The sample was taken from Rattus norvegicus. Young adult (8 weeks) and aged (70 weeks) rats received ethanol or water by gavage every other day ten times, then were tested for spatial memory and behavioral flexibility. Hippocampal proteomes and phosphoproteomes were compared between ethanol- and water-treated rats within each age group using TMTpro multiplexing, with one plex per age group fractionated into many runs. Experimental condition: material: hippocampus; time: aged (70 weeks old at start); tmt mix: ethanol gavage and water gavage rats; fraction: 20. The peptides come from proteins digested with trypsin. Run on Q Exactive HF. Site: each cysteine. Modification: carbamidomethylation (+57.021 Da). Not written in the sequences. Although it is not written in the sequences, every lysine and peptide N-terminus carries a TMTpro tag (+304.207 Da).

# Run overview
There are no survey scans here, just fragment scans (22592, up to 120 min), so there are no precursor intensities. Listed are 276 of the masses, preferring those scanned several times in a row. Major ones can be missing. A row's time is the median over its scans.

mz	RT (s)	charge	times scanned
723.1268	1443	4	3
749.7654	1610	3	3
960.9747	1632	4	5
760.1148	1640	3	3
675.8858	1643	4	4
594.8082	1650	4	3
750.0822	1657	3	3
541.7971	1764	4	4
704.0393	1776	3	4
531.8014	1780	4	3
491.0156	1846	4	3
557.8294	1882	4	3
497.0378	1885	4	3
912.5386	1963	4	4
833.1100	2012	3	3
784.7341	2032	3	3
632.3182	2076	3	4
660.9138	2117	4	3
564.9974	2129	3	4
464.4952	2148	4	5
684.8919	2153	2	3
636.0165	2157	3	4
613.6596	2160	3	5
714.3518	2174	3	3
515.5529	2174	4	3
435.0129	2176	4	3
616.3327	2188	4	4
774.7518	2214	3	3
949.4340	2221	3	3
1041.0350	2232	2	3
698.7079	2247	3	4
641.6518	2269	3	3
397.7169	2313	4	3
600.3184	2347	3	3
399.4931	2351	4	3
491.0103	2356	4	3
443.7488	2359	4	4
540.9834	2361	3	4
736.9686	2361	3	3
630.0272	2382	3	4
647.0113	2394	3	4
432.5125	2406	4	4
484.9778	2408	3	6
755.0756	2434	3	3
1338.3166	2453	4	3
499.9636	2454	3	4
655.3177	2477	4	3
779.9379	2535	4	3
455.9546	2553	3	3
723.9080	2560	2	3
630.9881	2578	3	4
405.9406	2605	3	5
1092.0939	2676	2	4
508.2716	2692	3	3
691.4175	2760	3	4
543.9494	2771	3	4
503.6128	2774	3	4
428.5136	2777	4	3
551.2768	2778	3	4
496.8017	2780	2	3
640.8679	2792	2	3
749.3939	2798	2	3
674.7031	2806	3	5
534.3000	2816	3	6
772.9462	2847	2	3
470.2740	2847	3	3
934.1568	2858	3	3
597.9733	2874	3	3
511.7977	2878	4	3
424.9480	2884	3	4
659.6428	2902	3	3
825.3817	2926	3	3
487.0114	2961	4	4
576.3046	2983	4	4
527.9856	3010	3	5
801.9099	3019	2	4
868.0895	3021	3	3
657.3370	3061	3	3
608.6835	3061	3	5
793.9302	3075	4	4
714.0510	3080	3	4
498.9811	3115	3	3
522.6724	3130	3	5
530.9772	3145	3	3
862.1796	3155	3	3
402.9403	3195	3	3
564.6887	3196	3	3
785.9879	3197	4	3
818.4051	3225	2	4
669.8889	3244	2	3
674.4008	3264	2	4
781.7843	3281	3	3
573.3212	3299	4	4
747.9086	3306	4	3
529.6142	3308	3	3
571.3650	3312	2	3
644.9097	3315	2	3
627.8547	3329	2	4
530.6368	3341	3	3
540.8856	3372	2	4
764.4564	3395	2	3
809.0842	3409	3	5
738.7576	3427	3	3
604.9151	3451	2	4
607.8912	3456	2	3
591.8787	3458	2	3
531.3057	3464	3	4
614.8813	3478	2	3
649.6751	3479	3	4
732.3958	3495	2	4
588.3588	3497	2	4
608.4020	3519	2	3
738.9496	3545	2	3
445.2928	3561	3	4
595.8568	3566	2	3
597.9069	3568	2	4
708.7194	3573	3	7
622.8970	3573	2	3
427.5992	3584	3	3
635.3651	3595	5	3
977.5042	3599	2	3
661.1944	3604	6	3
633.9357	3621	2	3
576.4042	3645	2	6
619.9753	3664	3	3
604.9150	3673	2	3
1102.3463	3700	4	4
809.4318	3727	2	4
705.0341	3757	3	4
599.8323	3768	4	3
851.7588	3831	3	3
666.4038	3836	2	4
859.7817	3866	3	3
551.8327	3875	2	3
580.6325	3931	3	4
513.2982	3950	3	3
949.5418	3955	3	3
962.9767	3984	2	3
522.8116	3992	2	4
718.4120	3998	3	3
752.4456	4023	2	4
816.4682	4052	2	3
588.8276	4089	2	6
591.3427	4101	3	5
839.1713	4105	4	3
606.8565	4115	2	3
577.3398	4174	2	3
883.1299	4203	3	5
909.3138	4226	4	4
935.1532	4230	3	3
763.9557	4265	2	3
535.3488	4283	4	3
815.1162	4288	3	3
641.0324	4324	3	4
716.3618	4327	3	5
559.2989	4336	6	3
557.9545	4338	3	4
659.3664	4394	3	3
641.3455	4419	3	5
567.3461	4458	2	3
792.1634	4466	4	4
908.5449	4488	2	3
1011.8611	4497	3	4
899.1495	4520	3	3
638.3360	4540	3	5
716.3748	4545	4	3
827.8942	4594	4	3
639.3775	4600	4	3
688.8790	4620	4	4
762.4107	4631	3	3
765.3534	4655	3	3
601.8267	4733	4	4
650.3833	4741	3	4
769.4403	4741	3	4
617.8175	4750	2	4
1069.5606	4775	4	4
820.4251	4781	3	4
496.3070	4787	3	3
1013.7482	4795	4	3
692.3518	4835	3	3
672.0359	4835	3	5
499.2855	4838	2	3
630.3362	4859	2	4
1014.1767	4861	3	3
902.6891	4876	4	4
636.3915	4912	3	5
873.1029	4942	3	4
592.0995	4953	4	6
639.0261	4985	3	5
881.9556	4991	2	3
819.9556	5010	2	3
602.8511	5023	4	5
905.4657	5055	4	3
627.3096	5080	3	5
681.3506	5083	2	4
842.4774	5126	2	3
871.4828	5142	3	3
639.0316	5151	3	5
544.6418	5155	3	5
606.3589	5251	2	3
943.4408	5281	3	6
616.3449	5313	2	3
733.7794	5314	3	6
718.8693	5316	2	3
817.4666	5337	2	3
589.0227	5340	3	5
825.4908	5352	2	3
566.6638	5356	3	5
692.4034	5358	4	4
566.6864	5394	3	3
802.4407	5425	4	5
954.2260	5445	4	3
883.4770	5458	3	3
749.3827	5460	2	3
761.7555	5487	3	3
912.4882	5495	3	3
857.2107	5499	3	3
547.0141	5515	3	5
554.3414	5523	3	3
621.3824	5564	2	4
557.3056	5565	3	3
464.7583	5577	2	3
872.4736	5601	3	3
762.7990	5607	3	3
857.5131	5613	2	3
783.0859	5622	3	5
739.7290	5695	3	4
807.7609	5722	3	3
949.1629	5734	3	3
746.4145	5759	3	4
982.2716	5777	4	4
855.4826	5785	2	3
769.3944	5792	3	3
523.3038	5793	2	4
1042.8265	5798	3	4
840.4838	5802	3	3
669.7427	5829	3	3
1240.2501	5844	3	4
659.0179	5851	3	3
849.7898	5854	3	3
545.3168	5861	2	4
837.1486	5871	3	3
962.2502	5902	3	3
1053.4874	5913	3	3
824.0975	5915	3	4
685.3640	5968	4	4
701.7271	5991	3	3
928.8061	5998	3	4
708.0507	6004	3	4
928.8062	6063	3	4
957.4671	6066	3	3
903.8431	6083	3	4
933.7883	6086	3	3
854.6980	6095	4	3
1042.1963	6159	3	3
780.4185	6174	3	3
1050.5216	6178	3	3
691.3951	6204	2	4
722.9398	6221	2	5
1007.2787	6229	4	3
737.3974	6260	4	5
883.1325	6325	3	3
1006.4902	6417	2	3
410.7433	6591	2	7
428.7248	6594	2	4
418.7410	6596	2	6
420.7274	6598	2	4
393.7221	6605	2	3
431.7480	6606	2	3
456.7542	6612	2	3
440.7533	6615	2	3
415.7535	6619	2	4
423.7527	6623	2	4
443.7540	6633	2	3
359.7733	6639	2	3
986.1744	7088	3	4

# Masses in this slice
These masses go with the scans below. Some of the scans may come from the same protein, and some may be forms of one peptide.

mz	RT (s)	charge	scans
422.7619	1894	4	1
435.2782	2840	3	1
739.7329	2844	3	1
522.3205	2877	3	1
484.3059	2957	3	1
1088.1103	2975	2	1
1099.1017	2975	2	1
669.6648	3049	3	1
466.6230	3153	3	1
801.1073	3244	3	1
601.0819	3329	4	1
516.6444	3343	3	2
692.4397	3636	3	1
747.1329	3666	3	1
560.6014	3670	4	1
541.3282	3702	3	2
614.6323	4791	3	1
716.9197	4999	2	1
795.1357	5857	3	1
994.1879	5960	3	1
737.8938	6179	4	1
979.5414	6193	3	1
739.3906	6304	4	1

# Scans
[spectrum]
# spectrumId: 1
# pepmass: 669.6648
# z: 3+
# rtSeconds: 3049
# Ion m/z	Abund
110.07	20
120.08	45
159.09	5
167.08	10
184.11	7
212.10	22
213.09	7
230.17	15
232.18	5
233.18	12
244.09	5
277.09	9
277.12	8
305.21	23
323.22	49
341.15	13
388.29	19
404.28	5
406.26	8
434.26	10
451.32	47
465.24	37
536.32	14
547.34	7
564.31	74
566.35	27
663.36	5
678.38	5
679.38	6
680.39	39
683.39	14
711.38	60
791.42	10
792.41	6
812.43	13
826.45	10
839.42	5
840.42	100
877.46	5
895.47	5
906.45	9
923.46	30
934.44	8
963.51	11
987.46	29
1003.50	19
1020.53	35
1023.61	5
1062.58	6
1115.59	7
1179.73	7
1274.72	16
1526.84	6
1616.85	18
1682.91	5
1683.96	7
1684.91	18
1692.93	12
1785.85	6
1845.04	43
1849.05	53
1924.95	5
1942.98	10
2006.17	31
Peaks accounted for: y1 +K (451.32), y2 +D (566.35), y3 +N (680.39), y6 +PNE (1020.53), b1 +C (465.24), b2 +V (564.31), b3 +F (711.38), b4 +E (840.42), b5 +M(ox) (987.46), y3-NH3 (663.36), y4-H2O (791.42), y4-NH3 (792.41), y5-NH3 (906.45), y6-NH3 (1003.50), b5-CH4SO (923.46), a2 (536.32), a3 (683.39), a4 (812.43), int(PN-CO) (184.11), int(PN) (212.10), int(NE) (244.09), int(EM(ox)) (277.09), int(FE) (277.12), int(PNE) (341.15), immonium F (120.08), tag ion (305.21)
Proposed peptide: CVFEM(ox)PNENDK
Reliability: 99%
Alternative assignments: none close
Source protein: Vesicle-associated membrane protein-associated protein A (Vapa, Q9Z270)

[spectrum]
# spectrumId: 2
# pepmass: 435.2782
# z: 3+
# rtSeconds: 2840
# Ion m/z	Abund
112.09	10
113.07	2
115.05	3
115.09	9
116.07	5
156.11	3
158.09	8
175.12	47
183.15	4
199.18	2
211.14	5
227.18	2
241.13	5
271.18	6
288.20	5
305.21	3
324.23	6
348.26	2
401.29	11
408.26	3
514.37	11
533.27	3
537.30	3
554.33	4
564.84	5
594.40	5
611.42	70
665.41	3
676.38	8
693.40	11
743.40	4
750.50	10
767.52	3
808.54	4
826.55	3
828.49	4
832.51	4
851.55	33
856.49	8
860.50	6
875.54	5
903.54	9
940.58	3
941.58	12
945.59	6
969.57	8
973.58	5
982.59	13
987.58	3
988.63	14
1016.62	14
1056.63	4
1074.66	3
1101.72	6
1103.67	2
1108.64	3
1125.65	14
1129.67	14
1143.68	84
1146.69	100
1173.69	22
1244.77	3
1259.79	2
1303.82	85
Peaks accounted for: y1 +R (175.12), y2 +L (288.20), y3 +L (401.29), y4 +L (514.37), y5 +P (611.42), b2 +MT (537.30), b3 +R (693.40), b5 +PL (903.54), b6 +L (1016.62), y1-NH3 (158.09), y2-NH3 (271.18), y5-NH3 (594.40), y6-NH3 (750.50), y7-NH3 (851.55), b3-NH3 (676.38), a1 (408.26), a3 (665.41), a5 (875.54), a6 (988.63), parent (1303.82), int(PLL) (324.23), immonium R-NH3 (112.09), tag ion (305.21)
Proposed peptide: MTRPLLLR
Reliability: 99%
Alternative assignments: none close
Source protein: Copine-7 (Cpne7, H1UBN0)

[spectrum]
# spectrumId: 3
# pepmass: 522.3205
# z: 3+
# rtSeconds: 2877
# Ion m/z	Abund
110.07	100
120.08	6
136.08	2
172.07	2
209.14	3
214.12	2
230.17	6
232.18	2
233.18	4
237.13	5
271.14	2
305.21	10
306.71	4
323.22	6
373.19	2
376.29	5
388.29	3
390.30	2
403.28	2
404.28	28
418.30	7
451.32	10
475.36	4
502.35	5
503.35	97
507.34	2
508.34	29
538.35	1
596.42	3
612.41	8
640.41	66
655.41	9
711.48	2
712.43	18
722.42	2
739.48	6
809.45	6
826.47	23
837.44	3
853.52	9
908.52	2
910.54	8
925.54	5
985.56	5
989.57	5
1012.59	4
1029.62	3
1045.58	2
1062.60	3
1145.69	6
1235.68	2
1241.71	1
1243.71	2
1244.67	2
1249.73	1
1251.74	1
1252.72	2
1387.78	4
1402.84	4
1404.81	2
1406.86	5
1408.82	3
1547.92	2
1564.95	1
Peaks accounted for: y1 +K (451.32), y2 +G (508.34), y3 +F (655.41), y4 +G (712.43), y5 +N (826.47), y6 +V (925.54), y7 +H (1062.60), b1 +V (404.28), b2 +V (503.35), b3 +H (640.41), b4 +V (739.48), b5 +N (853.52), b6 +G (910.54), y5-NH3 (809.45), y6-NH3 (908.52), y7-NH3 (1045.58), a1 (376.29), a2 (475.36), a3 (612.41), a4 (711.48), parent (1564.95), int(NG) (172.07), int(VH-CO) (209.14), int(VN) (214.12), int(VH) (237.13), int(VNG) (271.14), immonium H (110.07), immonium F (120.08), tag ion (305.21)
Proposed peptide: VVHVNGFGK
Reliability: 99%
Alternative assignments: none close
Source protein: Dihydrolipoyl dehydrogenase, mitochondrial (Dld, Q6P6R2)

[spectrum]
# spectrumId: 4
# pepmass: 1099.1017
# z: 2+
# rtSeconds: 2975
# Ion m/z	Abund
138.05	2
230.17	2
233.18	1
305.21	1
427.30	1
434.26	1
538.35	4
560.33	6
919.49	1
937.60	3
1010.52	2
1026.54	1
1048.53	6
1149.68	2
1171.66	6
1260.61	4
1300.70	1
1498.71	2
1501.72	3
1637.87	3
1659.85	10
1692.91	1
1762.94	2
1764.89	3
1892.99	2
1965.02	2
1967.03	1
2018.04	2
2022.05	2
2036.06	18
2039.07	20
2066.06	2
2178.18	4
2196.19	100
Peaks accounted for: y2 +SK (538.35), y5 +LMD(na) (919.49), y6 +E (1048.53), y8 +PD (1260.61), y9 +K (1692.91), b1 +E (434.26), b3 +AK (937.60), b5 +PD (1149.68), b9 (1659.85), tag ion (305.21)
Proposed peptide: EAKPDELMDSK and a sodium ion in place of a proton (+21.982 Da), position not fixed by the fragments
Reliability: 40%
Alternative assignments: none close
Source protein: Vesicle-associated membrane protein-associated protein A (Vapa, Q9Z270), if the peptide is right

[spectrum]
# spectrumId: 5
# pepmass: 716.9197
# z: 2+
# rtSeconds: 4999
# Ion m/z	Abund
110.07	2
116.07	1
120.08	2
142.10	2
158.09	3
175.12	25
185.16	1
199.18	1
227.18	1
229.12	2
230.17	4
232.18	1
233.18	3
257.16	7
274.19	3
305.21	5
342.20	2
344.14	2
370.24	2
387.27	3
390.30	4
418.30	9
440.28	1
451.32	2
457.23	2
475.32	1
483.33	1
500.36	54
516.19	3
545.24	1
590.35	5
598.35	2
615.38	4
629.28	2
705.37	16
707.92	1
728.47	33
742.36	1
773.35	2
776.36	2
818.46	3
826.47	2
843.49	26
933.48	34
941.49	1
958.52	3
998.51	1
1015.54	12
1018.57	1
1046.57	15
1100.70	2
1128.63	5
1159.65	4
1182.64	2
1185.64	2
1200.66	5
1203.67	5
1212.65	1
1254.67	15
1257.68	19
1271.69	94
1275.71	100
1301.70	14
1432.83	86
Peaks accounted for: y1 +R (175.12), y2 +V (274.19), y3 +I (387.27), y4 +L (500.36), y5 +D (615.38), y6 +I (728.47), y7 +D (843.49), y8 +D (958.52), y9 +G (1015.54), b1 +L (418.30), b2 +G (475.32), b3 +D (590.35), b4 +D (705.37), b5 +I (818.46), b6 +D (933.48), b7 +L (1046.57), b8 +I (1159.65), y1-NH3 (158.09), y2-NH3 (257.16), y3-NH3 (370.24), y4-NH3 (483.33), y5-NH3 (598.35), y7-NH3 (826.47), y8-NH3 (941.49), y9-NH3 (998.51), a1 (390.30), a7 (1018.57), parent-H2O^2 (707.92), parent (1432.83), int(LI-CO) (199.18), int(LI) (227.18), int(DI) (229.12), int(IDL) (342.20), int(DDI) (344.14), int(DIDL) (457.23), tag ion (305.21)
Proposed peptide: LGDDIDLIVR
Reliability: 99%
Alternative assignments: none close
Source protein: Eukaryotic translation initiation factor 3 subunit D (Eif3d, Q6AYK8)

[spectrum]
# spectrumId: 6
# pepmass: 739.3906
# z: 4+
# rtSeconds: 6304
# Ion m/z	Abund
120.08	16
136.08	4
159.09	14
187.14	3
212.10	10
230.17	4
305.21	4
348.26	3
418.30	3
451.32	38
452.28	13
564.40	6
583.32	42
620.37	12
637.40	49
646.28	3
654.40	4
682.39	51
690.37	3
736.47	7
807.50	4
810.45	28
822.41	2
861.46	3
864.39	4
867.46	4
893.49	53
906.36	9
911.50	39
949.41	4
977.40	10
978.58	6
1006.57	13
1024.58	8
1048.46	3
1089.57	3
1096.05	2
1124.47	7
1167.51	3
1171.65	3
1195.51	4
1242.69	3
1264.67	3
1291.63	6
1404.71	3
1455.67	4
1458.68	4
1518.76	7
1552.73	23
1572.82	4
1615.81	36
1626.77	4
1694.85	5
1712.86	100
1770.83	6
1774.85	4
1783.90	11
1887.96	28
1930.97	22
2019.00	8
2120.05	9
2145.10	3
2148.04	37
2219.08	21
Peaks accounted for: y1 +K (451.32), y2 +W (637.40), y3 +V (736.47), y4 +A (807.50), y8 (1291.63), y9 +I (1404.71), y10 +N (1518.76), y11 +P (1615.81), y12 +P (1712.86), y13 +A (1783.90), y14 +F (1930.97), y16 +TI (2145.10), b1 +F (452.28), b2 +M (583.32), b3 +V (682.39), b4 +Q (810.45), b5 +T (911.50), b6 +I (1024.58), b7 +F (1171.65), b8 +A (1242.69), b14 (1887.96), b15 +M (2019.00), b16 +E (2148.04), b17 +A (2219.08), y2-NH3 (620.37), y12-H2O (1694.85), b5-H2O (893.49), b6-H2O (1006.57), a3 (654.40), a16 (2120.05), int(PN) (212.10), int(PPNISD(na)) (646.28), immonium F (120.08), immonium W (159.09), tag ion (305.21)
Proposed peptide: FMVQTIFAPPNISDMEAVWK, carrying a sodium ion in place of a proton (+21.982 Da) at an undetermined site
Reliability: 90%
Alternative assignments: none close
Source protein: Vesicle-associated membrane protein-associated protein A (Vapa, Q9Z270)

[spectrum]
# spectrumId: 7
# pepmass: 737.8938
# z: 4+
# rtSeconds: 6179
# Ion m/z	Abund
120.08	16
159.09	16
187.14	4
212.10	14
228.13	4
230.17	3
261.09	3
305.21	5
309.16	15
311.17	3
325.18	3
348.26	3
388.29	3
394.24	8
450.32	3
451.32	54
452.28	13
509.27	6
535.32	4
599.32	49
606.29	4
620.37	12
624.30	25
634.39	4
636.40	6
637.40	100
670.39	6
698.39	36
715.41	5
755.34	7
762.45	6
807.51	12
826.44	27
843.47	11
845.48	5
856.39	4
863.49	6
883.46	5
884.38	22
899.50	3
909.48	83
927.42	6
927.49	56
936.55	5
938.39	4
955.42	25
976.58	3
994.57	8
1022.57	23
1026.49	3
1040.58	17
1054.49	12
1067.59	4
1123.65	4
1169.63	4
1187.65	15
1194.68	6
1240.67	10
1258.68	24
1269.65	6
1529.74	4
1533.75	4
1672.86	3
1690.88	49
Against scan 6, this peptide measures about 5.99 Da lighter. Recurring here: scan 6's b1, y1, y2 and y4.
Peaks accounted for: y1 +K (451.32), y2 +W (637.40), y4 +AV (807.51), y5 +E (936.55), y6 +M (1067.59), y8 +SD (1269.65), y12 (1690.88), b1 +F (452.28), b2 +M(ox) (599.32), b3 +V (698.39), b4 +Q (826.44), b5 +T (927.49), b6 +I (1040.58), b7 +F (1187.65), b8 +A (1258.68), y2-NH3 (620.37), y12-H2O (1672.86), b2-CH4SO (535.32), b3-CH4SO (634.39), b4-CH4SO (762.45), b5-CH4SO (863.49), b5-H2O (909.48), b6-CH4SO (976.58), b6-H2O (1022.57), b7-CH4SO (1123.65), b7-H2O (1169.63), b8-CH4SO (1194.68), b8-H2O (1240.67), a3 (670.39), a5 (899.50), int(PN) (212.10), int(VQ) (228.13), int(ME) (261.09), int(PPN) (309.16), int(PNI) (325.18), int(PPNIS) (509.27), int(PPNISD) (624.30), immonium F (120.08), immonium W (159.09), tag ion (305.21)
Proposed peptide: FM(ox)VQTIFAPPNISDMEAVWK
Reliability: 99%
Alternative assignments: none close
Source protein: Vesicle-associated membrane protein-associated protein A (Vapa, Q9Z270)

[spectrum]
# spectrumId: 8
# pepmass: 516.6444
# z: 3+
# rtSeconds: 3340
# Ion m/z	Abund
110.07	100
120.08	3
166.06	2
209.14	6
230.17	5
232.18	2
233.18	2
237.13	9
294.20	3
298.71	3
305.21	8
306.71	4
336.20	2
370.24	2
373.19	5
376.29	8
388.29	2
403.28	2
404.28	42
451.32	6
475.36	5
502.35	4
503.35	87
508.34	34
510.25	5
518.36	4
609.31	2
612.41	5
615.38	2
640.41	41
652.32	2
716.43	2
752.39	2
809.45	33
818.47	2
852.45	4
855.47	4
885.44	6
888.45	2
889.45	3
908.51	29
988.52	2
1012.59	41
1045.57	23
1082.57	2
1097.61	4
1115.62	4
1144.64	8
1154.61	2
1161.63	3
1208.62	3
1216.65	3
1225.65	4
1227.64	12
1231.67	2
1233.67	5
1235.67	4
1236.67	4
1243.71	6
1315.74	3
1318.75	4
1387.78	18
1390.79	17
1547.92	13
Compared with scan 3, this peptide measures about 17.03 Da lighter. Shared peaks include scan 3's b1, b2, b3, y1 and y2. Moved by the same mass: scan 3's y5 to 809.45, y6 to 908.51, y7 to 1045.57.
Peaks accounted for: y1 +K (451.32), y2 +G (508.34), y5 +N(-nh3)GF (809.45), y6 +V (908.51), y7 +H (1045.57), y8 +V (1144.64), b1 +V (404.28), b2 +V (503.35), b3 +H (640.41), b4^2 +V (370.24), b8 (1097.61), a1 (376.29), a2 (475.36), a3 (612.41), parent (1547.92), int(VH-CO) (209.14), int(VH) (237.13), int(VHV) (336.20), immonium H (110.07), immonium F (120.08), tag ion (305.21)
Proposed peptide: VVHVN(-nh3)GFGK
Reliability: 70%
Alternative assignments: none close
Source protein: Dihydrolipoyl dehydrogenase, mitochondrial (Dld, Q6P6R2), if the peptide is right

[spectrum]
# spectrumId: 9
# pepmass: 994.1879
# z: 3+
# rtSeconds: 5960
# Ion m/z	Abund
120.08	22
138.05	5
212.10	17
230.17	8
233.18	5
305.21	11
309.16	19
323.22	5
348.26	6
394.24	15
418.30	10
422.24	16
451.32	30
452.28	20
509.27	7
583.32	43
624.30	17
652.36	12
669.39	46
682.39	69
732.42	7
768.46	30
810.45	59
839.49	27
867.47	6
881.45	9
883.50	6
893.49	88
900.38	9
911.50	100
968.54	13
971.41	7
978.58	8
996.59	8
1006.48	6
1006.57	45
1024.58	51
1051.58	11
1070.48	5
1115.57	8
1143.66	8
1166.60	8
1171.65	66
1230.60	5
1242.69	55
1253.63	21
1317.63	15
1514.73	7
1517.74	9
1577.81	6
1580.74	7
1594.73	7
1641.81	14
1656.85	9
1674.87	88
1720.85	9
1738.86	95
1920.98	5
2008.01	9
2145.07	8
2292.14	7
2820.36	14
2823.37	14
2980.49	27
Against scan 7, the neutral mass is about 32.00 Da heavier. The peaks in common include that scan's b1 and y1. Moved by the same mass: scan 7's y2 to 669.39, y4 to 839.49, y5 to 968.54.
Peaks accounted for: y1 +K (451.32), y2 +W(diox) (669.39), y3 +V (768.46), y4 +A (839.49), y5 +E (968.54), y6 +M(ox) (1115.57), y7 +D (1230.60), y8 +S (1317.63), y11 +PNI (1641.81), y12 +P (1738.86), b1 +F (452.28), b2 +M (583.32), b3 +V (682.39), b4 +Q (810.45), b5 +T (911.50), b6 +I (1024.58), b7 +F (1171.65), b8 +A (1242.69), y2-NH3 (652.36), y6-CH4SO (1051.58), y7-CH4SO (1166.60), y8-CH4SO (1253.63), y11-CH4SO (1577.81), y12-CH4SO (1674.87), y12-H2O (1720.85), b5-H2O (893.49), b6-H2O (1006.57), a5 (883.50), a6 (996.59), a7 (1143.66), int(PN) (212.10), int(PPN) (309.16), int(PPNI) (422.24), int(PPNIS) (509.27), int(PPNISD) (624.30), immonium F (120.08), tag ion (305.21)
Proposed peptide: FMVQTIFAPPNISDM(ox)EAVW(diox)K
Reliability: 90%
Alternative assignments: none close
Source protein: Vesicle-associated membrane protein-associated protein A (Vapa, Q9Z270)

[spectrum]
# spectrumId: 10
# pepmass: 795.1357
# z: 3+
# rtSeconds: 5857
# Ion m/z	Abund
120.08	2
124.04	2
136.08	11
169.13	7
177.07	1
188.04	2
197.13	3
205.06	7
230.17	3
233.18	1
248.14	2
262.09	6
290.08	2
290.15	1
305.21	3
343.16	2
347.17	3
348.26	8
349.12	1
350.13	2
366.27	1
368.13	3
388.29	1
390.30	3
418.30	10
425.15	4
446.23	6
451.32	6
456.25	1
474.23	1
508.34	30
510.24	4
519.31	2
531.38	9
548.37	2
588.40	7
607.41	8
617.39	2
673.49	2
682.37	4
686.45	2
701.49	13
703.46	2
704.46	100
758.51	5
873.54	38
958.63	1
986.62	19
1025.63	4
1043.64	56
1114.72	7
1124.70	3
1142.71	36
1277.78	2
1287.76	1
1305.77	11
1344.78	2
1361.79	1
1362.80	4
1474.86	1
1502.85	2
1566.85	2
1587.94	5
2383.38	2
Peaks accounted for: y1 +K (451.32), y2 +G (508.34), y3 +V (607.41), y4 +P (704.46), b1 +I (418.30), b2 +L (531.38), b3 +G (588.40), b4 +L (701.49), b5 +G (758.51), b6 +D (873.54), b7 +L (986.62), b8 +G (1043.64), b9 +V (1142.71), b10 +Y (1305.77), b11 +G (1362.80), b13 +M(ox)G (1566.85), y4-H2O (686.45), b8-H2O (1025.63), b9-H2O (1124.70), b10-H2O (1287.76), b11-H2O (1344.78), b13-CH4SO (1502.85), a1 (390.30), a4 (673.49), a7 (958.63), a9 (1114.72), a10 (1277.78), parent (2383.38), int(PV-CO) (169.13), int(GM(ox)-CO) (177.07), int(PV) (197.13), int(GM(ox)) (205.06), int(GM(ox)G) (262.09), int(GLGD) (343.16), int(YGM(ox)) (368.13), int(YGM(ox)G) (425.15), immonium Y (136.08), tag ion (305.21)
Proposed peptide: ILGLGDLGVYGM(ox)GIPVGK
Reliability: 99%
Alternative assignments: none close
Source protein: Malic enzyme (Me2, A0A0G2K502)

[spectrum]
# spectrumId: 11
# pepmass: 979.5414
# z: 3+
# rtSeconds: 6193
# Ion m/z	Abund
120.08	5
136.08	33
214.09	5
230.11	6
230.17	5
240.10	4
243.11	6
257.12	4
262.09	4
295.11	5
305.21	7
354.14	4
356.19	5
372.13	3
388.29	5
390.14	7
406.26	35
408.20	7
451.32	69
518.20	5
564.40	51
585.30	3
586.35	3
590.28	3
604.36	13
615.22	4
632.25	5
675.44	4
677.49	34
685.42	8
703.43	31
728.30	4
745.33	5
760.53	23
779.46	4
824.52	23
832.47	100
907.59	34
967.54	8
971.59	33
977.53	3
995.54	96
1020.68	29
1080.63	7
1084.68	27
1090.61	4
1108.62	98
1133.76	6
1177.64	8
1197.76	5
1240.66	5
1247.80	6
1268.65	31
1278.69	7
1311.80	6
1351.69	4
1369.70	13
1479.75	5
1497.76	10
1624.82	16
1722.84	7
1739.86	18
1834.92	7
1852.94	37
Peaks accounted for: y1 +K (451.32), y2 +L (564.40), y3 +L (677.49), y4 +M(ox) (824.52), y5 +F (971.59), y6 +L (1084.68), y7 +I (1197.76), y8 +N (1311.80), b1 +T (406.26), b3 +PT (604.36), b4 +V (703.43), b5 +E (832.47), b6 +Y (995.54), b7 +I (1108.62), b8 +C (1268.65), b9 +T (1369.70), b10 +Q (1497.76), b12 +QN (1739.86), b13 +I (1852.94), y4-CH4SO (760.53), y5-CH4SO (907.59), y6-CH4SO (1020.68), y7-CH4SO (1133.76), y8-CH4SO (1247.80), b3-H2O (586.35), b4-H2O (685.42), b6-H2O (977.53), b7-H2O (1090.61), b9-H2O (1351.69), b10-H2O (1479.75), b12-NH3 (1722.84), b13-H2O (1834.92), a4 (675.44), a6 (967.54), a7 (1080.63), a8 (1240.66), int(TQ) (230.11), int(QN) (243.11), int(QQ) (257.12), int(CT) (262.09), int(FM(ox)) (295.11), int(QNI) (356.19), int(CTQ-H2O) (372.13), int(CTQ) (390.14), int(LFM(ox)) (408.20), int(CTQQ) (518.20), int(PTVEY) (590.28), immonium F (120.08), immonium Y (136.08), tag ion (305.21)
Proposed peptide: TPTVEYICTQQNILFM(ox)LLK
Reliability: 99%
Alternative assignments: none close
Source protein: Calcium binding protein 39 (Cab39, A0A0G2JZH0)

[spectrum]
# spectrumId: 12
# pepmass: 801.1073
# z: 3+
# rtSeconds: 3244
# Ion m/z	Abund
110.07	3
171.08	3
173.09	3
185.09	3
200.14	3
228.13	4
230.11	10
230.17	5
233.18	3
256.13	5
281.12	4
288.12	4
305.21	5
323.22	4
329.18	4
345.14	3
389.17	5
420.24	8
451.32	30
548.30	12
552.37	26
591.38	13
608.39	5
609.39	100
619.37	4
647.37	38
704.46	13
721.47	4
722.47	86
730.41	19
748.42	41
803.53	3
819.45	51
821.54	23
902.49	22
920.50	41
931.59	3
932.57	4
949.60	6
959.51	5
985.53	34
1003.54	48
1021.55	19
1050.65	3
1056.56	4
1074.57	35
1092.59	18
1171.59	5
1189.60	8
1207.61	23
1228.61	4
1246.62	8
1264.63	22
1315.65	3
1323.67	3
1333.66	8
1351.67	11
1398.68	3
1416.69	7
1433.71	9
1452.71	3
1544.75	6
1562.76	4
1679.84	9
Peaks accounted for: y1 +K (451.32), y2 +T (552.37), y3 +G (609.39), y4 +I (722.47), y5 +V (821.54), y6 +Q (949.60), y7 +T (1050.65), b1 +N(deam) (420.24), b2 +Q (548.30), b3 +V (647.37), b4 +T (748.42), b5 +A (819.45), b6 +T (920.50), b7 +T (1021.55), b8 +A (1092.59), b9 +D (1207.61), b10 +G (1264.63), b11 +S (1351.67), b12 +T (1452.71), b14 +QV (1679.84), y3-H2O (591.38), y4-H2O (704.46), y5-H2O (803.53), y6-H2O (931.59), y6-NH3 (932.57), b4-H2O (730.41), b6-H2O (902.49), b7-H2O (1003.54), b8-H2O (1074.57), b9-H2O (1189.60), b10-H2O (1246.62), b11-H2O (1333.66), b13-H2O (1562.76), a3 (619.37), a11 (1323.67), int(TA) (173.09), int(QV-CO) (200.14), int(QV) (228.13), int(TQ) (230.11), int(TAD) (288.12), int(QVT) (329.18), int(TADG) (345.14), int(TTAD) (389.17), tag ion (305.21)
Proposed peptide: N(deam)QVTATTADGSTQVIGTK
Reliability: 99%
Alternative assignments: none close
Source protein: Dihydrolipoyl dehydrogenase, mitochondrial (Dld, Q6P6R2)

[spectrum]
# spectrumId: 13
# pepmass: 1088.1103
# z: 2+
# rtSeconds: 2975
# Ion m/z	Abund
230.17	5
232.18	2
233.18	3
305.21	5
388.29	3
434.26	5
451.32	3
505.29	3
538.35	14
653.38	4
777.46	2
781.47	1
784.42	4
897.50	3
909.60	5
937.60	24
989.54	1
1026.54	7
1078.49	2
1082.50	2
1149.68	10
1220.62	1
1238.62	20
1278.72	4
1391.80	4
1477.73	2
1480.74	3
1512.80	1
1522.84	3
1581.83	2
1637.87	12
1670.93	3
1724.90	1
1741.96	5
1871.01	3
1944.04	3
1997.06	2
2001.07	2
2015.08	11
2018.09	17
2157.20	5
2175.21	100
Peaks accounted for: y1 +K (451.32), y2 +S (538.35), y3 +D (653.38), y4 +M (784.42), y5 +L (897.50), y6 +E (1026.54), y8 +PD (1238.62), y9 +K (1670.93), y10 +A (1741.96), b1 +E (434.26), b2 +A (505.29), b3 +K (937.60), b5 +PD (1149.68), b6 +E (1278.72), b7 +L (1391.80), b8 +M (1522.84), b9 +D (1637.87), b10 +S (1724.90), y8-H2O (1220.62), a3 (909.60), parent (2175.21), tag ion (305.21)
Proposed peptide: EAKPDELMDSK
Reliability: 99%
Alternative assignments: none close
Source protein: Vesicle-associated membrane protein-associated protein A (Vapa, Q9Z270)

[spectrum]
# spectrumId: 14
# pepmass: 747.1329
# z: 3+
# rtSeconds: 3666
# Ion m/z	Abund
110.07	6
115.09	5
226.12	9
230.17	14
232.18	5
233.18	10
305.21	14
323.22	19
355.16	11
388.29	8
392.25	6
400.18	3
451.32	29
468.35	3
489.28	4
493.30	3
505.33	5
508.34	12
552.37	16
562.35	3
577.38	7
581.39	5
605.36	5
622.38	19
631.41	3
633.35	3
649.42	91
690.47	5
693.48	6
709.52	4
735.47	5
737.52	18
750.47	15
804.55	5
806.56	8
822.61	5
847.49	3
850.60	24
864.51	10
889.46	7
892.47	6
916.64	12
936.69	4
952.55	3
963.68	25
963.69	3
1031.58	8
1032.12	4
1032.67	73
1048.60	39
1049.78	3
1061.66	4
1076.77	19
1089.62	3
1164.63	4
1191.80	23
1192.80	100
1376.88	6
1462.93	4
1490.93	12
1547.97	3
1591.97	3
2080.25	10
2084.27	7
Peaks accounted for: y1 +K (451.32), y2 +T (552.37), y3 +P (649.42), y4 +T (750.47), y5 +N (864.51), y7 +PS (1048.60), b1 +K (737.52), b2 +L (850.60), b3 +L (963.68), b4 +L (1076.77), b5 +D (1191.80), y3-H2O (631.41), y5-NH3 (847.49), a1 (709.52), a2 (822.61), int(PSNT) (400.18), tag ion (305.21)
Proposed peptide: KLLLDPSNTPTK
Reliability: 99%
Alternative assignments: none close
Source protein: Ragulator complex protein LAMTOR1 (Lamtor1, Q6P791)

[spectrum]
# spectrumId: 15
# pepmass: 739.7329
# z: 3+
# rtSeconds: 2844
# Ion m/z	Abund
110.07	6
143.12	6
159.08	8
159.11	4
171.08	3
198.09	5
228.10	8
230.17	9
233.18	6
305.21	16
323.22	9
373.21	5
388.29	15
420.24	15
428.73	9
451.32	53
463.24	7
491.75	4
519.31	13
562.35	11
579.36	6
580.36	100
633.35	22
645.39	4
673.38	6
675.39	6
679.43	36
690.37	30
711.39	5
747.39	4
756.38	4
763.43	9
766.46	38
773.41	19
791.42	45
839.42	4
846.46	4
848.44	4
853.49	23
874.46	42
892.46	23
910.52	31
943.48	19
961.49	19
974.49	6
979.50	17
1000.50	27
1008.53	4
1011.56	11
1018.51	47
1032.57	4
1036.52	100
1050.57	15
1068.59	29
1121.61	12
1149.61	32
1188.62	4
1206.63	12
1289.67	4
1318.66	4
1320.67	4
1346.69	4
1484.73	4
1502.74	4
Peaks accounted for: y1 +K (451.32), y2 +E (580.36), y3 +V (679.43), y4 +S (766.46), y5 +S (853.49), y6 +G (910.52), y7 +T (1011.56), y8 +G (1068.59), b1 +D (420.24), b2 +V (519.31), b3 +N (633.35), b4 +G (690.37), b5 +T (791.42), b6 +T (892.46), b7 +S (979.50), b8 +G (1036.52), b9 +I (1149.61), b10 +G (1206.63), y2-H2O (562.35), y8-H2O (1050.57), b5-H2O (773.41), b6-H2O (874.46), b7-H2O (961.49), b8-H2O (1018.51), b10-H2O (1188.62), b11-H2O (1289.67), b12-H2O (1346.69), a5 (763.43), a8 (1008.53), a9 (1121.61), int(GT) (159.08), tag ion (305.21)
Proposed peptide: DVNGTTSGIGTGSSVEK
Reliability: 99%
Alternative assignments: none close
Source protein: Sodium channel protein type 1 subunit alpha (Scn1a, P04774)

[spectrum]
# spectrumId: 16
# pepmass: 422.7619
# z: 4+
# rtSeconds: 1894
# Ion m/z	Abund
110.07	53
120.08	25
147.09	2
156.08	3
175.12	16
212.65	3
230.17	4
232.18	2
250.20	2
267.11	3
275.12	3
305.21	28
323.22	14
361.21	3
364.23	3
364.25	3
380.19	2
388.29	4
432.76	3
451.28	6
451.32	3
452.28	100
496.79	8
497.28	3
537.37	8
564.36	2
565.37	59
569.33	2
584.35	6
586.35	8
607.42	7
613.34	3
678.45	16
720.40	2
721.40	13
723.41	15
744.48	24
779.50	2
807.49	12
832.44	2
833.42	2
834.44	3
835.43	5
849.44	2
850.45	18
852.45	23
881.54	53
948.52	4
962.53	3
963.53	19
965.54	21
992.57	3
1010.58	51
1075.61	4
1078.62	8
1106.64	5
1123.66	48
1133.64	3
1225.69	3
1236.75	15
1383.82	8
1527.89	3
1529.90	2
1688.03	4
Peaks accounted for: y1 +R (175.12), y2 +K (607.42), y3 +H (744.48), y4 +H (881.54), y5 +E (1010.58), y6 +L (1123.66), y7 +L (1236.75), b1 +F (452.28), b2 +L (565.37), b3 +L (678.45), b4 +E (807.49), b6^3 +HH (361.21), y3-NH3^2 (364.23), y4-NH3^2 (432.76), y5-H2O (992.57), y5-H2O^2 (496.79), y5-NH3^2 (497.28), y6-NH3 (1106.64), a2 (537.37), a4 (779.50), parent (1688.03), int(EH) (267.11), int(HH) (275.12), int(LEH) (380.19), immonium H (110.07), immonium F (120.08), tag ion (305.21)
Proposed peptide: FLLEHHKR
Reliability: 99%
Alternative assignments: none close
Source protein: DCN1-like protein (Dcun1d1, A0A8I5ZYZ4)

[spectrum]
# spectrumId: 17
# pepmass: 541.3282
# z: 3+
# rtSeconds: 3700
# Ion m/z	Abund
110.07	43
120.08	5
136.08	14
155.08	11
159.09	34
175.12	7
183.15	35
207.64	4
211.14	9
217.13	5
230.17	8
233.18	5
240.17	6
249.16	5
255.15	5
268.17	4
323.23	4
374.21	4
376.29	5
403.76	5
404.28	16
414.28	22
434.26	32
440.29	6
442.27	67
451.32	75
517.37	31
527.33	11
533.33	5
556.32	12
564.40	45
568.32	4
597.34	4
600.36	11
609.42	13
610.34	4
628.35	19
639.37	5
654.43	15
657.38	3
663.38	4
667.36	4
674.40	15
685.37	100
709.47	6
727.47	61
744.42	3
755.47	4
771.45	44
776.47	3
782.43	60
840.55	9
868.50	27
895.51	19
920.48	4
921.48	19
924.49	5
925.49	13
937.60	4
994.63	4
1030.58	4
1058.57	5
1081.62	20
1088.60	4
Peaks accounted for: y1 +K (451.32), y2 +I (564.40), y3 +Y (727.47), y4 +I (840.55), y5 +P (937.60), y6 +G (994.63), b1 +H (442.27), b2 +W (628.35), b3 +G (685.37), b4 +P (782.43), b5 +I (895.51), b6 +Y (1058.57), b2-H2O (610.34), b3-H2O (667.36), a1 (414.28), a2 (600.36), a3 (657.38), a6 (1030.58), int(GP) (155.08), int(PI-CO) (183.15), int(PI) (211.14), int(GPI) (268.17), int(PIY) (374.21), immonium H (110.07), immonium Y (136.08), immonium W (159.09)
Proposed peptide: HWGPIYIK
Reliability: 99%
Alternative assignments: none close
Source protein: Stonin-2 (Ston2, D4AB66)

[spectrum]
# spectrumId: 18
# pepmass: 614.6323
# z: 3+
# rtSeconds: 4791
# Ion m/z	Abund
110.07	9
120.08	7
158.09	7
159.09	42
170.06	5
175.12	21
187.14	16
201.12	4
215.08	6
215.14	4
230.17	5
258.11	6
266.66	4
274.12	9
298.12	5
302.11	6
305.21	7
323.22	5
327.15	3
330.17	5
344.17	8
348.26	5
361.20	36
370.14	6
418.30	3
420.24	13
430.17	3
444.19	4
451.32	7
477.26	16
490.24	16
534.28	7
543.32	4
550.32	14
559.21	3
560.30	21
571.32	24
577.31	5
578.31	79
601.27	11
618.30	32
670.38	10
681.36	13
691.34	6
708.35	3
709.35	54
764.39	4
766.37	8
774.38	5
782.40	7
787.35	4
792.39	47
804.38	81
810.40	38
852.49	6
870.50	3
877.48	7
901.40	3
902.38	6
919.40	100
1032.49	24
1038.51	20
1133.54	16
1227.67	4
Peaks accounted for: y1 +R (175.12), y2 +W (361.20), y3 +E (490.24), y4 +Q (618.30), y5 +W (804.38), y6 +D (919.40), y7 +I (1032.49), y8 +T (1133.54), b1 +D (420.24), b2 +G (477.26), b3 +T (578.31), b4 +M (709.35), b5 +T (810.40), b7 +ID (1038.51), y1-NH3 (158.09), y2-NH3 (344.17), y4-NH3 (601.27), y5-NH3 (787.35), y6-H2O (901.40), y6-NH3 (902.38), b3-H2O (560.30), b4-H2O (691.34), b5-H2O (792.39), a3 (550.32), a4 (681.36), a5 (782.40), int(TI-CO) (187.14), int(TI) (215.14), int(QE) (258.11), int(DW-CO) (274.12), int(DW) (302.11), int(TID) (330.17), int(DWQ) (430.17), int(WQE) (444.19), int(DWQE) (559.21), immonium W (159.09), tag ion (305.21)
Proposed peptide: DGTMTIDWQEWR
Reliability: 99%
Alternative assignments: none close
Source protein: Mitochondrial adenyl nucleotide antiporter SLC25A23 (Slc25a23, M0R4V4)

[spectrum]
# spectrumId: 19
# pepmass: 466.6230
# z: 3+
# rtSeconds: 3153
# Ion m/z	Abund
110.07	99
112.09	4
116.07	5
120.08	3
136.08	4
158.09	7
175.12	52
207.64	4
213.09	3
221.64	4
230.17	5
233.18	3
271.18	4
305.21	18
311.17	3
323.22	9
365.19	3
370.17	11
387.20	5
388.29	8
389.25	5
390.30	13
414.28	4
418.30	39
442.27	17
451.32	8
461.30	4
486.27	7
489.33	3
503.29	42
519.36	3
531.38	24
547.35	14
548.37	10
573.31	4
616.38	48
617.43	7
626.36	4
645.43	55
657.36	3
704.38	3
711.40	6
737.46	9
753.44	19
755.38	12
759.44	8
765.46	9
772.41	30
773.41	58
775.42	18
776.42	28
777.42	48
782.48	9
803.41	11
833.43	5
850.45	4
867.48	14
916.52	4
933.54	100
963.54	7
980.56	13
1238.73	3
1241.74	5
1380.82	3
Peaks accounted for: y1 +R (175.12), y3 +TL (389.25), y4 +N (503.29), y5 +L (616.38), y6 +H (753.44), y7 +N (867.48), y8 +L (980.56), b1 +I (418.30), b2 +L (531.38), b3 +N (645.43), b4 +H (782.48), y1-NH3 (158.09), y2-NH3 (271.18), y4-NH3 (486.27), y7-NH3 (850.45), y8-NH3 (963.54), b4-NH3 (765.46), a1 (390.30), a3 (617.43), int(LNH) (365.19), immonium H (110.07), immonium R-NH3 (112.09), tag ion (305.21)
Proposed peptide: ILNHLNTLR
Reliability: 99%
Alternative assignments: none close
Source protein: Tripartite motif-containing protein 26 (Trim26, P62603)

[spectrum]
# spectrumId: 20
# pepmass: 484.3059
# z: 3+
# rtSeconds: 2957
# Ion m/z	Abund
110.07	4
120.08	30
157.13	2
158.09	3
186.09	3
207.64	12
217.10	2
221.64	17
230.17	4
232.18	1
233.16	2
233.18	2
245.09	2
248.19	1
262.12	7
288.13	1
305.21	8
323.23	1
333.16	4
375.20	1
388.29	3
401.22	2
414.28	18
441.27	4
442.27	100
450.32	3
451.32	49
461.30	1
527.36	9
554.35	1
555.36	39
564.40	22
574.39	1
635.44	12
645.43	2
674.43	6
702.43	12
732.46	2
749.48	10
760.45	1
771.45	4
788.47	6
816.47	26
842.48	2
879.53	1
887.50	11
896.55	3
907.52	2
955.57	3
Peaks accounted for: y1 +K (451.32), y2 +I (564.40), y3 +A (635.44), y4 +N (749.48), y5 +F (896.55), b1 +H (442.27), b1^2 (221.64), b2 +I (555.36), b3 +F (702.43), b4 +N (816.47), b5 +A (887.50), y4-NH3 (732.46), y5-NH3 (879.53), a1 (414.28), a2 (527.36), a3 (674.43), a4 (788.47), int(NA-CO) (158.09), int(NA) (186.09), int(FN) (262.12), int(FNA) (333.16), int(IFN) (375.20), immonium H (110.07), immonium F (120.08), tag ion (305.21)
Proposed peptide: HIFNAIK
Reliability: 99%
Alternative assignments: none close
Source protein: RAB guanine nucleotide exchange factor 1 (Rabgef1, A0A8I6ABA8)

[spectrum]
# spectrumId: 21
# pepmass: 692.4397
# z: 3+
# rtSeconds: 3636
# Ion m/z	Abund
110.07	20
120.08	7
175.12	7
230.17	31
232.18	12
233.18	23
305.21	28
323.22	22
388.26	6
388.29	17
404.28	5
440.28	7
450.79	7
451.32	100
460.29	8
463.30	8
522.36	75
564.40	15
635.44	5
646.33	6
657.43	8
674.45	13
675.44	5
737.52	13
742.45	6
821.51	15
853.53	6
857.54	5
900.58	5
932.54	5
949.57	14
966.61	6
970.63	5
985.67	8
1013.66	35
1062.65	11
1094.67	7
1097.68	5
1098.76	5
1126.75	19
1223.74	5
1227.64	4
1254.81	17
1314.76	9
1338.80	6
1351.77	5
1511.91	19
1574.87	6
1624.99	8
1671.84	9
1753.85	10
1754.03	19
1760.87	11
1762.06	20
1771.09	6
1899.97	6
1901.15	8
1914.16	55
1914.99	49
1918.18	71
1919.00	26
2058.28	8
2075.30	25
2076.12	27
Peaks accounted for: y1 +K (451.32), y2 +L (564.40), y4 +EQ (821.51), y5 +Q (949.57), y6 +L (1062.65), y8 +YL (1338.80), b1 +K (737.52), b2 +Y (900.58), b2^2 (450.79), b3 +L (1013.66), b4 +L (1126.75), b5 +Q (1254.81), b7 +EQ (1511.91), b8 +L (1624.99), y3-H2O (674.45), y3-NH3 (675.44), y5-NH3 (932.54), a3 (985.67), a4 (1098.76), parent (2075.30), tag ion (305.21)
Proposed peptide: KYLLQEQLK
Reliability: 99%
Alternative assignments: none close
Source protein: Lon protease homolog, mitochondrial (Lonp1, Q924S5)

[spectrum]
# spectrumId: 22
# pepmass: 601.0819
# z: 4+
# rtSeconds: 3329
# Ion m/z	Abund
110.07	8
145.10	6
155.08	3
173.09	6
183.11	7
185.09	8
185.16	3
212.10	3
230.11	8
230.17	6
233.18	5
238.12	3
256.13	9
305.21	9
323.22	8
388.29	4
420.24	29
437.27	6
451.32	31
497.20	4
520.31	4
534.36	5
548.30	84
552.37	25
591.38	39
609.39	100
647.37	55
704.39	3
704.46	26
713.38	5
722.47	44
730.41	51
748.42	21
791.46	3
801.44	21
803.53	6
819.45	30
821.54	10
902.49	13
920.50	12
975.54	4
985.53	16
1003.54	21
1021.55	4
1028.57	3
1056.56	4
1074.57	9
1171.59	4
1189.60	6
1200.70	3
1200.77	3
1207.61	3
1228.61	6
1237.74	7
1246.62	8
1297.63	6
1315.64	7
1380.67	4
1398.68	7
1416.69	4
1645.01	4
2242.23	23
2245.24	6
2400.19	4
The same neutral mass as scan 12, in a different charge state. Recurring here: that scan's b6, b7, b9, y1, y2, y3, y4 and y5.
Peaks accounted for: y1 +K (451.32), y2 +T (552.37), y3 +G (609.39), y4 +I (722.47), y5 +V (821.54), b1 +N(deam) (420.24), b2 +Q (548.30), b3 +V (647.37), b4 +T (748.42), b5 +A (819.45), b6 +T (920.50), b7 +T (1021.55), b9 +AD (1207.61), y2-H2O (534.36), y3-H2O (591.38), y4-H2O (704.46), y5-H2O (803.53), b4-H2O (730.41), b5-H2O (801.44), b6-H2O (902.49), b7-H2O (1003.54), b8-H2O (1074.57), b9-H2O (1189.60), b10-H2O (1246.62), a2 (520.31), a5 (791.46), int(TA-CO) (145.10), int(TA-H2O) (155.08), int(TA) (173.09), int(TQ-H2O) (212.10), int(TQ) (230.11), tag ion (305.21)
Proposed peptide: N(deam)QVTATTADGSTQVIGTK
Reliability: 99%
Alternative assignments: none close
Source protein: Dihydrolipoyl dehydrogenase, mitochondrial (Dld, Q6P6R2)

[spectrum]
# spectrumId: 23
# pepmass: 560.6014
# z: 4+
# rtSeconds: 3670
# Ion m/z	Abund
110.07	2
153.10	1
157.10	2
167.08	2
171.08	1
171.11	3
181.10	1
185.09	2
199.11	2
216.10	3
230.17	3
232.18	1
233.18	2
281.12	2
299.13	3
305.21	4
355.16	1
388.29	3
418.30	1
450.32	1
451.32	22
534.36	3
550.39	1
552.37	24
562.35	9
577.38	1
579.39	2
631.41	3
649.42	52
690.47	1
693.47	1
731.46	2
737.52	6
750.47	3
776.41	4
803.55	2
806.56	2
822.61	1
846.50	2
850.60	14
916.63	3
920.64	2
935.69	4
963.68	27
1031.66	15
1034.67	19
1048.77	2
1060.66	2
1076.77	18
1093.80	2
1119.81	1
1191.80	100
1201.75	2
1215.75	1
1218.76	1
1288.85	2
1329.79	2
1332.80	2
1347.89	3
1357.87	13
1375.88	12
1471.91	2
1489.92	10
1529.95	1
The same neutral mass as scan 14, at another charge and at about the same time. Shared peaks include scan 14's b2, b3, b4, b5, y1, y2, y3 and y4.
Peaks accounted for: y1 +K (451.32), y2 +T (552.37), y3 +P (649.42), y4 +T (750.47), b1 +K (737.52), b2 +L (850.60), b3 +L (963.68), b4 +L (1076.77), b5 +D (1191.80), b6 +P (1288.85), b7 +S (1375.88), b8 +N (1489.92), y2-H2O (534.36), y3-H2O (631.41), y5-H2O (846.50), b7-H2O (1357.87), b8-H2O (1471.91), a2 (822.61), a3 (935.69), a4 (1048.77), a7 (1347.89), int(PS-CO) (157.10), int(PS-H2O) (167.08), int(TP-CO) (171.11), int(TP-H2O) (181.10), int(PS) (185.09), int(TP) (199.11), int(NT) (216.10), int(PSN-H2O) (281.12), int(PSN) (299.13), tag ion (305.21)
Proposed peptide: KLLLDPSNTPTK
Reliability: 99%
Alternative assignments: none close
Source protein: Ragulator complex protein LAMTOR1 (Lamtor1, Q6P791)

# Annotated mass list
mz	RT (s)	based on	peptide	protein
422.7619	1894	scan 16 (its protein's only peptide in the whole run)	FLLEHHKR	Dcun1d1 (rests on one peptide)
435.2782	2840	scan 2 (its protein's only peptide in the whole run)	MTRPLLLR	Cpne7 (rests on one peptide)
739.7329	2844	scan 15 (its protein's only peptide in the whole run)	DVNGTTSGIGTGSSVEK	Scn1a (rests on one peptide)
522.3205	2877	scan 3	VVHVNGFGK	Dld
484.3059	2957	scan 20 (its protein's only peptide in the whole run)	HIFNAIK	Rabgef1 (rests on one peptide)
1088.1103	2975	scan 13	EAKPDELMDSK	Vapa
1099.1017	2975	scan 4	EAKPDELMDSK, carrying a sodium ion in place of a proton (+21.982 Da) at an undetermined site (only a guess)	Vapa, if the peptide is right
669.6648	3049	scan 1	CVFEM(ox)PNENDK	Vapa
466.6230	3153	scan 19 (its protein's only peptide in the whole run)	ILNHLNTLR	Trim26 (rests on one peptide)
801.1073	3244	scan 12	N(deam)QVTATTADGSTQVIGTK	Dld
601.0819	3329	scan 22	N(deam)QVTATTADGSTQVIGTK	Dld
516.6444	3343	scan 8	VVHVN(-nh3)GFGK (uncertain)	Dld, if the peptide is right
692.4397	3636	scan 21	KYLLQEQLK	Lonp1
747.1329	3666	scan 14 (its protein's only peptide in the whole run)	KLLLDPSNTPTK	Lamtor1 (rests on one peptide)
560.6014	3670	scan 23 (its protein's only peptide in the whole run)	KLLLDPSNTPTK	Lamtor1 (rests on one peptide)
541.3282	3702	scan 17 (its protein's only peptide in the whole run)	HWGPIYIK	Ston2 (rests on one peptide)
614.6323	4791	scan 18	DGTMTIDWQEWR	Slc25a23
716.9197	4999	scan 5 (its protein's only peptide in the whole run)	LGDDIDLIVR	Eif3d (rests on one peptide)
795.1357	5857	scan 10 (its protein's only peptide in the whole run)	ILGLGDLGVYGM(ox)GIPVGK	Me2 (rests on one peptide)
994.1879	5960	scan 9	FMVQTIFAPPNISDM(ox)EAVW(diox)K	Vapa
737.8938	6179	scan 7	FM(ox)VQTIFAPPNISDMEAVWK	Vapa
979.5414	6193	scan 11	TPTVEYICTQQNILFM(ox)LLK	Cab39
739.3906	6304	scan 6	FMVQTIFAPPNISDMEAVWK + a sodium ion in place of a proton (+21.982 Da) (site open)	Vapa

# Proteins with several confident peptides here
- Scans 1, 6, 7, 9 and 13: 3 peptides of Vesicle-associated membrane protein-associated protein A (Vapa, Q9Z270). These scans cover residues 95-125 and 128-138 of its 249 residues. Scan 4 may belong here too.
- Scans 3, 12 and 22: 2 peptides of Dihydrolipoyl dehydrogenase, mitochondrial (Dld, Q6P6R2). These scans cover residues 147-155 and 160-177 of its 509 residues. Scan 8 may belong here too.